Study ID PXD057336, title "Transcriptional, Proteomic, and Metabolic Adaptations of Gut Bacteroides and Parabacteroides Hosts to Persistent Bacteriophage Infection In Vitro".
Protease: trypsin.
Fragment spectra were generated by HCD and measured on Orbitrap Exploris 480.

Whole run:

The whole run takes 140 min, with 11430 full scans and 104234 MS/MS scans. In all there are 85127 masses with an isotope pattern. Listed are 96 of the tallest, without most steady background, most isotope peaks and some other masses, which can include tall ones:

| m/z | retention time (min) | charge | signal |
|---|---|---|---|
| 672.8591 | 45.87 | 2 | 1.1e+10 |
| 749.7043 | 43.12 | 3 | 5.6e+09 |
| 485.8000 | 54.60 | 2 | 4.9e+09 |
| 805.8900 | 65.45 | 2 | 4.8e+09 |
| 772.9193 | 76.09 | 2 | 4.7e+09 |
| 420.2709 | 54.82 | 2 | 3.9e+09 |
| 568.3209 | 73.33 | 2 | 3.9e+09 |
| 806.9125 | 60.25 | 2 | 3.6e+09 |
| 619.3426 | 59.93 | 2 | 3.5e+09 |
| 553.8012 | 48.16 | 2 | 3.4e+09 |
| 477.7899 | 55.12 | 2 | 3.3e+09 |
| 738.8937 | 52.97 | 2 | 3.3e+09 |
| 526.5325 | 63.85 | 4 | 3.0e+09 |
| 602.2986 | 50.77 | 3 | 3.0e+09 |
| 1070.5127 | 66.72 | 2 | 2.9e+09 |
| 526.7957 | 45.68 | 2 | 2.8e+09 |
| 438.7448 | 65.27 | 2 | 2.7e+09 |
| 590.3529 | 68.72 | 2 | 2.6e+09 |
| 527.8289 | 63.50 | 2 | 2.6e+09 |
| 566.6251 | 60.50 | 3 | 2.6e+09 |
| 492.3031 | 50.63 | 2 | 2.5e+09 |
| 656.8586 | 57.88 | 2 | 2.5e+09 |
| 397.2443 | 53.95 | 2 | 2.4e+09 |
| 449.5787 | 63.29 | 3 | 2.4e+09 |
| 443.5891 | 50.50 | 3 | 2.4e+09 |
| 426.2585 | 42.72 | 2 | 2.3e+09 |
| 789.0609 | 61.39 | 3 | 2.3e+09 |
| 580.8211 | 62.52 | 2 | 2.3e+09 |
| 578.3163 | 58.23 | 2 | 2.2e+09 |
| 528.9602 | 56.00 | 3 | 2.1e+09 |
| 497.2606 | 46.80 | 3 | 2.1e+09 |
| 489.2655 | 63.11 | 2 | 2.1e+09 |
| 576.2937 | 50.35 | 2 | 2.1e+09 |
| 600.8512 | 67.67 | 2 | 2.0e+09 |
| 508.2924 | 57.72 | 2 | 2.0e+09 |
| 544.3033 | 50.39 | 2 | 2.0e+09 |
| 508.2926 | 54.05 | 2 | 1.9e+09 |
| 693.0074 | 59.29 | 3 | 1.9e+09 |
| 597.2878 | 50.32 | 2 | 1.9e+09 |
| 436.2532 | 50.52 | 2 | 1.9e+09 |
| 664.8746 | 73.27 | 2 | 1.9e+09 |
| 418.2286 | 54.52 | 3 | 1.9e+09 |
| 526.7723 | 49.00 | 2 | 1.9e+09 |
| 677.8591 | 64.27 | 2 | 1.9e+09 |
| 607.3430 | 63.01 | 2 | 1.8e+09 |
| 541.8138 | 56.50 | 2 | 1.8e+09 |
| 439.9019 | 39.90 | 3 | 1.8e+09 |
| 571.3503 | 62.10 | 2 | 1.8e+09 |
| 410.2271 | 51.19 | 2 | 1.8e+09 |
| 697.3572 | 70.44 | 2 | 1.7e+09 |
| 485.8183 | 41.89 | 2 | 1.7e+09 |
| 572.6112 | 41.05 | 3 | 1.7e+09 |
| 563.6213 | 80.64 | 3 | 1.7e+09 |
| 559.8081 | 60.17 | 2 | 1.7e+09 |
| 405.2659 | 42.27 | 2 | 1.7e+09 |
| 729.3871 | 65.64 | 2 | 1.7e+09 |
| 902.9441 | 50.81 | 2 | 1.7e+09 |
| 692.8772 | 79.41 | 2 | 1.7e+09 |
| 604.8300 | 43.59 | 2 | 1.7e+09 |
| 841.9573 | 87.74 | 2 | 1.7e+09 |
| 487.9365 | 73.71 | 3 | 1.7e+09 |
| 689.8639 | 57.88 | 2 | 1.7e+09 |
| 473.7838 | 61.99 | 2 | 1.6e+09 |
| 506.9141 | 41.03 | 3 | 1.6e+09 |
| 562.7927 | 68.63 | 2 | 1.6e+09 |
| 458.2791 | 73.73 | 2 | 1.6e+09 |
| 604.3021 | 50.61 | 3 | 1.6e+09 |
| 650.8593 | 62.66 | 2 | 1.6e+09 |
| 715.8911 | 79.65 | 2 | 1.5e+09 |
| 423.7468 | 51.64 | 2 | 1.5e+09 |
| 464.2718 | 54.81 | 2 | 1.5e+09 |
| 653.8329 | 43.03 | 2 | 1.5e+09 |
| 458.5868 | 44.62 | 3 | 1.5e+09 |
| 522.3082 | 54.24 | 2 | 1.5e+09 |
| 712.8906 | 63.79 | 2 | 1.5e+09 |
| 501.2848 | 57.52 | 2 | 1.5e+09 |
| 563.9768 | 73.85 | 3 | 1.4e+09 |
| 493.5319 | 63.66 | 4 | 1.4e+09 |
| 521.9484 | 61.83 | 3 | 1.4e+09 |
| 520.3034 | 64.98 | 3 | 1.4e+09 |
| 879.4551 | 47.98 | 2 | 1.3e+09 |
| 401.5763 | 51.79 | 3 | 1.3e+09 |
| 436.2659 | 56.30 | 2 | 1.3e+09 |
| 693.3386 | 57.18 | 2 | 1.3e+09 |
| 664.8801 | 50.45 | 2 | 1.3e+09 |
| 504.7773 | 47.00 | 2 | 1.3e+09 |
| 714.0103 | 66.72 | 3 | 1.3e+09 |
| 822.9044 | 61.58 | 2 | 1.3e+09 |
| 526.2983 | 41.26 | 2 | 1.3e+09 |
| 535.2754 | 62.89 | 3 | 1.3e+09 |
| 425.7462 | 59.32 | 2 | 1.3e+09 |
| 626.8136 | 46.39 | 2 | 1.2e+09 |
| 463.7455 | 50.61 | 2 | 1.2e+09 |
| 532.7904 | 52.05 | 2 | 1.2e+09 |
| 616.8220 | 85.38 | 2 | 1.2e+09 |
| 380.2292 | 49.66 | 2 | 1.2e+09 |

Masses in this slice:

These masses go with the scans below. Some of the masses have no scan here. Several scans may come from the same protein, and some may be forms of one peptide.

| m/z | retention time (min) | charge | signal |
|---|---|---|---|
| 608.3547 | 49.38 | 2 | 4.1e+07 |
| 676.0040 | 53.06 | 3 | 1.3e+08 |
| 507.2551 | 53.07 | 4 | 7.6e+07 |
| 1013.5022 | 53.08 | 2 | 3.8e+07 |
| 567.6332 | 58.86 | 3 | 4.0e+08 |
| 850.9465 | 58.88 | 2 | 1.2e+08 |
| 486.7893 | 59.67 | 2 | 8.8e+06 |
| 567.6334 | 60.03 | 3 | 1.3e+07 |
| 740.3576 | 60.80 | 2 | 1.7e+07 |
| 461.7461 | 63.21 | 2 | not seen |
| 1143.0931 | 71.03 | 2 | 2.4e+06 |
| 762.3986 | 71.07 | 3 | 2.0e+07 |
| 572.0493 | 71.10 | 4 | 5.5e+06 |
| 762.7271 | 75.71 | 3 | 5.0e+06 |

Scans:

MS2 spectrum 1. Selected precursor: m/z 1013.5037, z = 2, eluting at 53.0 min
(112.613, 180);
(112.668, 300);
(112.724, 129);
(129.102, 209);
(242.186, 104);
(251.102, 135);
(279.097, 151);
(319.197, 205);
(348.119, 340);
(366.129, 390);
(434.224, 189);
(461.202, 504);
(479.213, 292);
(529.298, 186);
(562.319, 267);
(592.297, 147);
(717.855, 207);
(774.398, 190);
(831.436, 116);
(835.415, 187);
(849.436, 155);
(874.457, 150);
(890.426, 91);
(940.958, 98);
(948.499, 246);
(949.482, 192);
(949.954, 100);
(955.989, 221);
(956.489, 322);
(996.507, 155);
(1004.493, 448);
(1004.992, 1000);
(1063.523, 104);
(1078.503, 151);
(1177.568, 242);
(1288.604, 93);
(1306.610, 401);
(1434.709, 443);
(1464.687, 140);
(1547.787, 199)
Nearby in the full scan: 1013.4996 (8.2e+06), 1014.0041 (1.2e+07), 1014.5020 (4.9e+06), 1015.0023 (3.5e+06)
Potential peptides:
1) DYSIIKENDLSADKDATK - confident, 99%
Fragment matches: y(1)-H2O 129.102 | internal IK 242.186 | a(2) 251.102 | b(2) 279.097 | y(3) 319.197 | b(3)-H2O 348.119 | b(3) 366.129 | y(4) 434.224 | b(4)-H2O 461.202 | b(4) 479.213 | y(5) 562.319 | b(5) 592.297 | y(13)^2+ 717.855 | y(14)^2+ 774.398 | y(8) 835.415 | b(7) 849.436 | y(16)^2+ 874.457 | y(9) 948.499 | y(17)^2+ 955.989 | y(17)^2+ iso1 956.489 | precursor-H2O^2+ 1004.493 | precursor-NH3^2+ 1004.992 | y(10) 1063.523 | b(9) 1078.503 | y(11) 1177.568 | y(12)-H2O 1288.604 | y(12) 1306.610 | y(13) 1434.709 | b(13) 1464.687 | y(14) 1547.787

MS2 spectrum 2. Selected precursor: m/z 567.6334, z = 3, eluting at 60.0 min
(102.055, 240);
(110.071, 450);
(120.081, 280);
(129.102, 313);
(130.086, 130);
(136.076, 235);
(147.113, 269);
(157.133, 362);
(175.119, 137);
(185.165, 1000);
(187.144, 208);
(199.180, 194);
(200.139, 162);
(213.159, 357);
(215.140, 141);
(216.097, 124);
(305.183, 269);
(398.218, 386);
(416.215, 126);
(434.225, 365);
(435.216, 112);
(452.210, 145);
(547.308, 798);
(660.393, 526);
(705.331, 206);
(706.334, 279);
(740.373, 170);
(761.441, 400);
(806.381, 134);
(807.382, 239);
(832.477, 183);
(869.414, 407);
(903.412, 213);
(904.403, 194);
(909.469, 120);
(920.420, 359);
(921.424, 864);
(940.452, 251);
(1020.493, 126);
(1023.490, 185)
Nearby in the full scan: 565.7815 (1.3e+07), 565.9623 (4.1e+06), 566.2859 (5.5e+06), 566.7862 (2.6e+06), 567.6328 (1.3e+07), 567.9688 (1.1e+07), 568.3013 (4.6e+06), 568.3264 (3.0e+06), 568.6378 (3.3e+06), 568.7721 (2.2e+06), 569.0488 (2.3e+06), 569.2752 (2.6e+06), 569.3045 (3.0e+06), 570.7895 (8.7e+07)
Potential peptides:
1) LFHPSTGEATLIEGTK - confident, 99%
Fragment matches: imm(E) 102.055 | imm(H) 110.071 | imm(F) 120.081 | y(1)-H2O 129.102 | y(1)-NH3 130.086 | y(1) 147.113 | internal TL-CO 187.144 | internal TL 215.140 | y(3) 305.183 | b(3) 398.218 | y(4)-H2O 416.215 | y(4) 434.225 | b(8)^2+ 435.216 | y(5) 547.308 | y(6) 660.393 | b(7) 740.373 | y(7) 761.441 | y(8) 832.477 | b(8) 869.414 | b(9) 940.452 | b(10)-H2O 1023.490

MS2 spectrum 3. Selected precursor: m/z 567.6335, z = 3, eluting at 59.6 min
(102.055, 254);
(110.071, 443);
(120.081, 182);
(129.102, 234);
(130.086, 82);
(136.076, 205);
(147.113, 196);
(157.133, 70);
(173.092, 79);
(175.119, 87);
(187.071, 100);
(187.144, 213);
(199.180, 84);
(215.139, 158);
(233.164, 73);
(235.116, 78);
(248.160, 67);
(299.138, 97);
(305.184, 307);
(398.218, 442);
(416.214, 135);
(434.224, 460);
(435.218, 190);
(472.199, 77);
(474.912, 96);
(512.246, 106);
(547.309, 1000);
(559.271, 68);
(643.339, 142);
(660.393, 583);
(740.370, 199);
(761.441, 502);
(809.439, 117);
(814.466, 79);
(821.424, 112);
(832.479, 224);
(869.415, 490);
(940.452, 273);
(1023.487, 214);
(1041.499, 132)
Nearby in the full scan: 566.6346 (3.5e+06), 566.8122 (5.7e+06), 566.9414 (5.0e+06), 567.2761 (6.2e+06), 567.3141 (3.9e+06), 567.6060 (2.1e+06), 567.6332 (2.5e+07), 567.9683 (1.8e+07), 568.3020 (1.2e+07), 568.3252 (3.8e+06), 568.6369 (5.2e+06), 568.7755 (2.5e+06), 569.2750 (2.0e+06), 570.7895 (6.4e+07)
Same precursor as scan 2 and at about the same time. Recurring here: that scan's b(9), y(1), y(3), y(4), y(5), y(6), y(7) and y(8).
Potential peptides:
1) LFHPSTGEATLIEGTK - confident, 99%
Fragment matches: imm(E) 102.055 | imm(H) 110.071 | imm(F) 120.081 | y(1)-H2O 129.102 | y(1)-NH3 130.086 | y(1) 147.113 | internal AT 173.092 | internal GE 187.071 | internal TL-CO 187.144 | internal TL 215.139 | a(2) 233.164 | y(2) 248.160 | y(3) 305.184 | b(3) 398.218 | y(4)-H2O 416.214 | y(4) 434.224 | b(10)-H2O^2+ 512.246 | y(5) 547.309 | y(13)-H2O^2+ 643.339 | y(6) 660.393 | b(7) 740.370 | y(7) 761.441 | y(8)-H2O 814.466 | y(8) 832.479 | b(8) 869.415 | b(9) 940.452 | b(10)-H2O 1023.487 | b(10) 1041.499

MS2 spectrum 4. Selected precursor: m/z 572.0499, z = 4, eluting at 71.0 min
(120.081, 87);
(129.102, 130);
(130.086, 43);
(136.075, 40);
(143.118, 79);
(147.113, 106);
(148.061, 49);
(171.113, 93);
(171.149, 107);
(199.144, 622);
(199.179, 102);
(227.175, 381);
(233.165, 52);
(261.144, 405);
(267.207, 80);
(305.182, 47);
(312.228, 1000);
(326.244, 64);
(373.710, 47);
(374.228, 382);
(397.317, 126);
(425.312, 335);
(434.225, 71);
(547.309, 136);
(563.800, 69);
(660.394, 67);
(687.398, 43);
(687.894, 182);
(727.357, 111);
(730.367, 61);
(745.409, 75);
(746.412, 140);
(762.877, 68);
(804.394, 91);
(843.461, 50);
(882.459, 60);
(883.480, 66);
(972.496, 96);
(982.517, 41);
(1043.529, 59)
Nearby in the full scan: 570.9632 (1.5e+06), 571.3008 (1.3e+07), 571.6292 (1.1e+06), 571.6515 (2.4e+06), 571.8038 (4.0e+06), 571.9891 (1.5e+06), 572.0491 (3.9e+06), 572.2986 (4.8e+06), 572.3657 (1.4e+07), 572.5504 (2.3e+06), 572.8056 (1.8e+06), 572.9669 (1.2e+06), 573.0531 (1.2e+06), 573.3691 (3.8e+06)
Compared with scan 3, this peptide measures about 584.29 Da heavier. The peaks in common include that scan's y(1), y(3), y(4), y(5) and y(6). Shifted by that mass: that scan's b(3) to 982.517 (b(9) here).
Potential peptides:
1) DNGGIKLFHPSTGEATLIEGTK - probable, 90%
Fragment matches: imm(F) 120.081 | y(1)-H2O 129.102 | y(1)-NH3 130.086 | y(1) 147.113 | y(3) 305.182 | y(4) 434.225 | y(5) 547.309 | y(6) 660.394 | b(14)^2+ 727.357 | b(15)^2+ 762.877 | b(16)-H2O^2+ 804.394 | b(9) 982.517

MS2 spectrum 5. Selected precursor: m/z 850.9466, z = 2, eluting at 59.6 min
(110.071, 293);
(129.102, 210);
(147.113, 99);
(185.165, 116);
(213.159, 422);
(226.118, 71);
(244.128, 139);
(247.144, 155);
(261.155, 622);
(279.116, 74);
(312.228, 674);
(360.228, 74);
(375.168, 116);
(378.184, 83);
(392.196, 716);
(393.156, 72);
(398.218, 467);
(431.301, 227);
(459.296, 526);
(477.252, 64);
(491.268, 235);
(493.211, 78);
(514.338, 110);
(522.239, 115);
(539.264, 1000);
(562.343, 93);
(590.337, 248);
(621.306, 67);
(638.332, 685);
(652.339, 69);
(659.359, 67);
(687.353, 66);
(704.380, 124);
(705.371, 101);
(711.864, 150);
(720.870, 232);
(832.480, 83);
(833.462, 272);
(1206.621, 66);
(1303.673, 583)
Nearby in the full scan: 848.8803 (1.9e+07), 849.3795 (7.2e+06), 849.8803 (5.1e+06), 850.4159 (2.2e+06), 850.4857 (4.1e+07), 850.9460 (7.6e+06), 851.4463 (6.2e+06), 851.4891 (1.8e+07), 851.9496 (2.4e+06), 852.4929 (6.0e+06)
Same neutral mass as scan 3, in a different charge state and at about the same time. Recurring here: that scan's b(3), y(1) and y(8).
Potential peptides:
1) LFHPSTGEATLIEGTK - probable, 90%
Fragment matches: imm(H) 110.071 | y(1)-H2O 129.102 | y(1) 147.113 | b(3) 398.218 | y(13)^2+ 652.339 | y(14)-H2O^2+ 711.864 | y(14)^2+ 720.870 | y(8) 832.480 | y(12) 1206.621 | y(13) 1303.673

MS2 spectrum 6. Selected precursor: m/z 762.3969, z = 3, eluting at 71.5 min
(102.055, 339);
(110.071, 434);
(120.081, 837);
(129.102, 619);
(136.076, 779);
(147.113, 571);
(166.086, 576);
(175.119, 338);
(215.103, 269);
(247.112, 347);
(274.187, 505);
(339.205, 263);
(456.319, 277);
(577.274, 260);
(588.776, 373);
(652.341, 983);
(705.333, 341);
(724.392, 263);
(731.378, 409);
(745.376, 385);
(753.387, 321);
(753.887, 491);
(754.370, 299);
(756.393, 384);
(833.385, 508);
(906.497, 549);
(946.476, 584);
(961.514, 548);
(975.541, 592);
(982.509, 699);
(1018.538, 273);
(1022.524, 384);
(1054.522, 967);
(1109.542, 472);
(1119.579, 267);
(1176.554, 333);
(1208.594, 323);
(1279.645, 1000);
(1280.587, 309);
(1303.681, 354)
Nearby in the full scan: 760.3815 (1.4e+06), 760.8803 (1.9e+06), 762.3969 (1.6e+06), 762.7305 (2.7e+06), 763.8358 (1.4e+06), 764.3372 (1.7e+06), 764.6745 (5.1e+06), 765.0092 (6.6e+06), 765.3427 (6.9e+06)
Relative to scan 5, the neutral mass is about 584.29 Da heavier. Recurring here: that scan's y(1), y(13) and y(13)^2+. Shifted by that mass: that scan's b(3) to 982.509 (b(9) here).
Potential peptides:
1) DNGGIKLFHPSTGEATLIEGTK - possible, 60%
Fragment matches: imm(E) 102.055 | imm(H) 110.071 | imm(F) 120.081 | y(1)-H2O 129.102 | y(1) 147.113 | y(13)^2+ 652.341 | b(15)-NH3^2+ 754.370 | precursor-H2O^3+ 756.393 | y(9) 961.514 | b(9) 982.509 | y(10) 1018.538 | y(11) 1119.579 | y(13) 1303.681

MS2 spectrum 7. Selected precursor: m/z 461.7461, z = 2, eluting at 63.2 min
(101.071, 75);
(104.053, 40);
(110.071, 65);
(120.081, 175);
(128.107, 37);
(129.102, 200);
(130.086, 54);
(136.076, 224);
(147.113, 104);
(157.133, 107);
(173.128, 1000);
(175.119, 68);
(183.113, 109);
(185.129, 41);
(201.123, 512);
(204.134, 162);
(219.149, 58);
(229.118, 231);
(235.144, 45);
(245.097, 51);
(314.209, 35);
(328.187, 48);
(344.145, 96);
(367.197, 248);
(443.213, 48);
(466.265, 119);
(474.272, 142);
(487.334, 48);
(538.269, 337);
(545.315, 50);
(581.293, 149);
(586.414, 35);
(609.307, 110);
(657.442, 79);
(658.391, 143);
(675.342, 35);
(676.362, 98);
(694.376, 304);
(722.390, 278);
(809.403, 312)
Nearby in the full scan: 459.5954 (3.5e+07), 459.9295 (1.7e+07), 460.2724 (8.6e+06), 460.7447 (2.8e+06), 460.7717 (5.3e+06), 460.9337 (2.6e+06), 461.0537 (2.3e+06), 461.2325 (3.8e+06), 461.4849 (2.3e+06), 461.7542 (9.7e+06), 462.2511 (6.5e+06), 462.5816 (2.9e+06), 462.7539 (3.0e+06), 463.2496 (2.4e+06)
Potential peptides:
1) LDLDVYGK - confident, 99%
Fragment matches: y(1)-H2O 129.102 | y(1)-NH3 130.086 | imm(Y) 136.076 | y(1) 147.113 | a(2) 201.123 | y(2) 204.134 | b(2) 229.118 | a(3) 314.209 | internal LDV 328.187 | internal DLD 344.145 | y(3) 367.197 | internal DLDV 443.213 | y(4) 466.265 | y(5) 581.293 | y(6)-H2O 676.362 | y(6) 694.376 | y(7) 809.403

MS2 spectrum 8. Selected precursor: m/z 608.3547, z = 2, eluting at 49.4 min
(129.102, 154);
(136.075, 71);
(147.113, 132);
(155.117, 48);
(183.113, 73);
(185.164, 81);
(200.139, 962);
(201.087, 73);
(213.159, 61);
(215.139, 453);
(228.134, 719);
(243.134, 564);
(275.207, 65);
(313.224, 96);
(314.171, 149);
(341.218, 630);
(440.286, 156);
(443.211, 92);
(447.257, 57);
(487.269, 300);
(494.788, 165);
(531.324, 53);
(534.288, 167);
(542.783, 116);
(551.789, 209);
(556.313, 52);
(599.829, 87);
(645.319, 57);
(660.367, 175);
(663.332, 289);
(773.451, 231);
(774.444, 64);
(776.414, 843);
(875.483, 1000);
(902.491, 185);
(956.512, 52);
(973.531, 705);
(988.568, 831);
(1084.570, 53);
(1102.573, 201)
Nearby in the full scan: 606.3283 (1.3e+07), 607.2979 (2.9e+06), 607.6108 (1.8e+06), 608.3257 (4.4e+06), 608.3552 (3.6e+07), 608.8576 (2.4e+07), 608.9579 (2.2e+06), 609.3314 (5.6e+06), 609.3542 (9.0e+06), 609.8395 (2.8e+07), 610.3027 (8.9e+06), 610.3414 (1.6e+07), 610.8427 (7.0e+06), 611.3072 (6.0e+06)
Potential peptides:
1) NLLVIESGKDK - probable, 90%
Fragment matches: y(1)-H2O 129.102 | y(1) 147.113 | internal LV-CO 185.164 | a(2) 200.139 | internal LV 213.159 | internal IE-CO 215.139 | b(2) 228.134 | internal IE 243.134 | a(3) 313.224 | b(3) 341.218 | b(4) 440.286 | y(4) 447.257 | y(9)^2+ 494.788 | y(5) 534.288 | y(6)-H2O 645.319 | y(6) 663.332 | y(7) 776.414 | y(8) 875.483 | y(9) 988.568

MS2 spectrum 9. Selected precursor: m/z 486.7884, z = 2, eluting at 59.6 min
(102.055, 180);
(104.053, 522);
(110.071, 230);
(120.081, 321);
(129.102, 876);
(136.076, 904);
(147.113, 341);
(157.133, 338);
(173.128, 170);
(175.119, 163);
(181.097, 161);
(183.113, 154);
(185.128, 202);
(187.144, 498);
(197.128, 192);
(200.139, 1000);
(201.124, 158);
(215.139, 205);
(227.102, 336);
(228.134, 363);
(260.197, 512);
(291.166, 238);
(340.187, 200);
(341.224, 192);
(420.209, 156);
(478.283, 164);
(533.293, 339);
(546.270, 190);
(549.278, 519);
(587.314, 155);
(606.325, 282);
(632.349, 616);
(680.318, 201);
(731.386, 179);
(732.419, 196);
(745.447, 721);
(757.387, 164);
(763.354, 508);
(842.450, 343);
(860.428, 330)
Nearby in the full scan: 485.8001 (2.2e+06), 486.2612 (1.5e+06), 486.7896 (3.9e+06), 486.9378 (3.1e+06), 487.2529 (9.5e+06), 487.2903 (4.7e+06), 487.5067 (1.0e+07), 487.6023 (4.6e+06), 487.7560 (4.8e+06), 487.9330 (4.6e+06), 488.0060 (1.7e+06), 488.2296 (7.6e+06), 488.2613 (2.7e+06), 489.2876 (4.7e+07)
Against scan 8, the neutral mass is about 243.13 Da lighter. Shared peaks include that scan's b(2) and y(1). Moved by the same mass: that scan's y(6) to 420.209 (y(4) here), y(7) to 533.293 (y(5) here), y(9) to 745.447 (y(7) here).
Potential peptides:
1) NLLVIESGK - confident, 99%
Fragment matches: imm(E) 102.055 | y(1)-H2O 129.102 | y(1) 147.113 | a(2) 200.139 | b(2) 228.134 | y(3) 291.166 | y(4) 420.209 | y(5) 533.293 | y(7) 745.447

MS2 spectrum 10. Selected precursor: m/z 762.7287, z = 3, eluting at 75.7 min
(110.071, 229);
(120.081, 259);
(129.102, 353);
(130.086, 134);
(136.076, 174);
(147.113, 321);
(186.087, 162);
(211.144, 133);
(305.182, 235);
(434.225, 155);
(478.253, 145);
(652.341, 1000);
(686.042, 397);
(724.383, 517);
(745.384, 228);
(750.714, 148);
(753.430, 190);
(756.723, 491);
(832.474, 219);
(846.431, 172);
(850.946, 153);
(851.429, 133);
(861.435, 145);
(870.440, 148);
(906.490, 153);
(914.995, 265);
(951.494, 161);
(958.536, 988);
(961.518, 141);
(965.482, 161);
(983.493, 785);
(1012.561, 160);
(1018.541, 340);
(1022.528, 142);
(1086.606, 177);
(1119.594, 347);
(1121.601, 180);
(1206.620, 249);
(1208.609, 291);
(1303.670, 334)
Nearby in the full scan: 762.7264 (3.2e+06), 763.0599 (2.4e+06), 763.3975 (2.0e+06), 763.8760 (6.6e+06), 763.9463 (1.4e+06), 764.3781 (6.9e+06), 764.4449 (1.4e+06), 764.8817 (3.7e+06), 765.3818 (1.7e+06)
Compared with scan 4, this peptide measures about 0.99 Da heavier. Shared peaks include scan 4's y(1), y(3) and y(4). Moved by the same mass: that scan's b(9) to 983.493.
Potential peptides:
1) DN(+0.98)GGIKLFHPSTGEATLIEGTK - probable, 95%
Fragment matches: imm(H) 110.071 | imm(F) 120.081 | y(1)-H2O 129.102 | y(1)-NH3 130.086 | y(1) 147.113 | y(3) 305.182 | y(4) 434.225 | y(13)^2+ 652.341 | y(20)^3+ 686.042 | y(21)^3+ 724.383 | precursor-H2O^3+ 756.723 | y(8) 832.474 | b(8) 846.431 | y(16)^2+ 850.946 | b(17)-H2O^2+ 861.435 | b(17)^2+ 870.440 | y(17)^2+ 914.995 | y(9) 961.518 | b(9)-H2O 965.482 | b(9) 983.493 | y(10) 1018.541 | y(11) 1119.594 | y(12) 1206.620 | y(13) 1303.670

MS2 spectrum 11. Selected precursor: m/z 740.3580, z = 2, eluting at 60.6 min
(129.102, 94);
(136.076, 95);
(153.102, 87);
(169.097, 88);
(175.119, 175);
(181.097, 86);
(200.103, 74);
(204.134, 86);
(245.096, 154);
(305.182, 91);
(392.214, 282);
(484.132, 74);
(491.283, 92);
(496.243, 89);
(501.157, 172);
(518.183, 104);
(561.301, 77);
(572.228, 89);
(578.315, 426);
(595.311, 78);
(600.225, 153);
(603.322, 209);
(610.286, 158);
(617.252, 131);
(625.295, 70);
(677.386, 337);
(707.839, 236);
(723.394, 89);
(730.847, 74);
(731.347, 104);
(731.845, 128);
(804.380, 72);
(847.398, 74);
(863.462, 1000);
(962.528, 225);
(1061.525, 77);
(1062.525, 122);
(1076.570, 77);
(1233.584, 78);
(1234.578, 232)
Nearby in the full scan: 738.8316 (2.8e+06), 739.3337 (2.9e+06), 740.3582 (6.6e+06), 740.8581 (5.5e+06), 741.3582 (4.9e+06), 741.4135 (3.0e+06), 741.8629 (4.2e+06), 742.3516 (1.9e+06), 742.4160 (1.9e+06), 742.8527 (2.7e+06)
Potential peptides:
1) SSDNNVWVSVSTGK - confident, 99%
Fragment matches: y(1)-H2O 129.102 | y(2) 204.134 | y(3) 305.182 | y(4) 392.214 | y(5) 491.283 | b(5)-NH3 501.157 | b(5) 518.183 | y(6) 578.315 | b(6)-NH3 600.225 | b(6) 617.252 | y(7) 677.386 | precursor-H2O^2+ 731.347 | precursor-NH3^2+ 731.845 | y(8) 863.462 | y(9) 962.528 | y(10) 1076.570

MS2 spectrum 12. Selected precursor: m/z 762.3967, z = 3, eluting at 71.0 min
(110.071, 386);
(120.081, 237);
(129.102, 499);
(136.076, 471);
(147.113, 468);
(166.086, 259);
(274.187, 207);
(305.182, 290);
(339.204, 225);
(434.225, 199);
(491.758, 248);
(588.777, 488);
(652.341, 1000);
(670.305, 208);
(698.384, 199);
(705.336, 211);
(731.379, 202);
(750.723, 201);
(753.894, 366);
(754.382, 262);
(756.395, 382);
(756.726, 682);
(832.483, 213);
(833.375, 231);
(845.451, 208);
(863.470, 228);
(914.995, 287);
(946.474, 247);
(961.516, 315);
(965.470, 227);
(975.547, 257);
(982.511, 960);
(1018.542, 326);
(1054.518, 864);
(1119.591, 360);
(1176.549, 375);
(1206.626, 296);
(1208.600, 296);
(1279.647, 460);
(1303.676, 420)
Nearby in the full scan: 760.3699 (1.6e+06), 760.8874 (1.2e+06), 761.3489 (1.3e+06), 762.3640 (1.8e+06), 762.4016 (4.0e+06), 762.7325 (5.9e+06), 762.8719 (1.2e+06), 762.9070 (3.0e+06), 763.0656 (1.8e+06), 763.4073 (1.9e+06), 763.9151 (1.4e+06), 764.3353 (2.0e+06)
The same neutral mass as scan 4, in a different charge state and at about the same time. Recurring here: that scan's b(9), y(1), y(3) and y(4).
Potential peptides:
1) DNGGIKLFHPSTGEATLIEGTK - confident, 99%
Fragment matches: imm(H) 110.071 | imm(F) 120.081 | y(1)-H2O 129.102 | y(1) 147.113 | y(3) 305.182 | y(4) 434.225 | b(9)^2+ 491.758 | y(13)^2+ 652.341 | b(7) 698.384 | precursor-H2O^3+ 756.395 | precursor-NH3^3+ 756.726 | y(8) 832.483 | b(8) 845.451 | y(17)^2+ 914.995 | y(9) 961.516 | b(9) 982.511 | y(10) 1018.542 | y(11) 1119.591 | y(12) 1206.626 | y(13) 1303.676

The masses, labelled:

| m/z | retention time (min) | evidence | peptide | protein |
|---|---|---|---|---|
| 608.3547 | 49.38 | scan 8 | NLLVIESGKDK | DUF5074 domain-containing protein (A0A4Q5HDN8) |
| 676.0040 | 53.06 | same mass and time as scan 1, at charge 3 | DYSIIKENDLSADKDATK | DUF5074 domain-containing protein (A0A4Q5HDN8) |
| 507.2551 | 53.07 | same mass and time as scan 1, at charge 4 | DYSIIKENDLSADKDATK | DUF5074 domain-containing protein (A0A4Q5HDN8) |
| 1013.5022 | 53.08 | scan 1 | DYSIIKENDLSADKDATK | DUF5074 domain-containing protein (A0A4Q5HDN8) |
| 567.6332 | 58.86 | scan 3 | LFHPSTGEATLIEGTK | DUF5074 domain-containing protein (A0A4Q5HDN8) |
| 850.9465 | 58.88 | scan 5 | LFHPSTGEATLIEGTK | DUF5074 domain-containing protein (A0A4Q5HDN8) |
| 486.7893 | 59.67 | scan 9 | NLLVIESGK | DUF5074 domain-containing protein (A0A4Q5HDN8) |
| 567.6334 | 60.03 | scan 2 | LFHPSTGEATLIEGTK | DUF5074 domain-containing protein (A0A4Q5HDN8) |
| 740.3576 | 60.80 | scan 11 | SSDNNVWVSVSTGK | DUF5074 domain-containing protein (A0A4Q5HDN8) |
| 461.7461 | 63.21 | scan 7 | LDLDVYGK | DUF5074 domain-containing protein (A0A4Q5HDN8) |
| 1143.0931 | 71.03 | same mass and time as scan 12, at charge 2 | DNGGIKLFHPSTGEATLIEGTK | DUF5074 domain-containing protein (A0A4Q5HDN8) |
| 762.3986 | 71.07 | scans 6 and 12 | DNGGIKLFHPSTGEATLIEGTK | DUF5074 domain-containing protein (A0A4Q5HDN8) |
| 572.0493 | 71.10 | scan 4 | DNGGIKLFHPSTGEATLIEGTK | DUF5074 domain-containing protein (A0A4Q5HDN8) |
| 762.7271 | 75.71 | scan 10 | DN(+0.98)GGIKLFHPSTGEATLIEGTK | DUF5074 domain-containing protein (A0A4Q5HDN8) |

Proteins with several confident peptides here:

- Scans 1, 2, 3, 4, 5, 7, 8, 9, 10, 11 and 12: 7 peptides of DUF5074 domain-containing protein (EAJ06_12575, A0A4Q5HDN8, Bacteroides intestinalis). These scans cover residues 107-114, 227-248, 269-279, 296-309 and 317-334 of its 451 residues. Scan 6 may belong here too.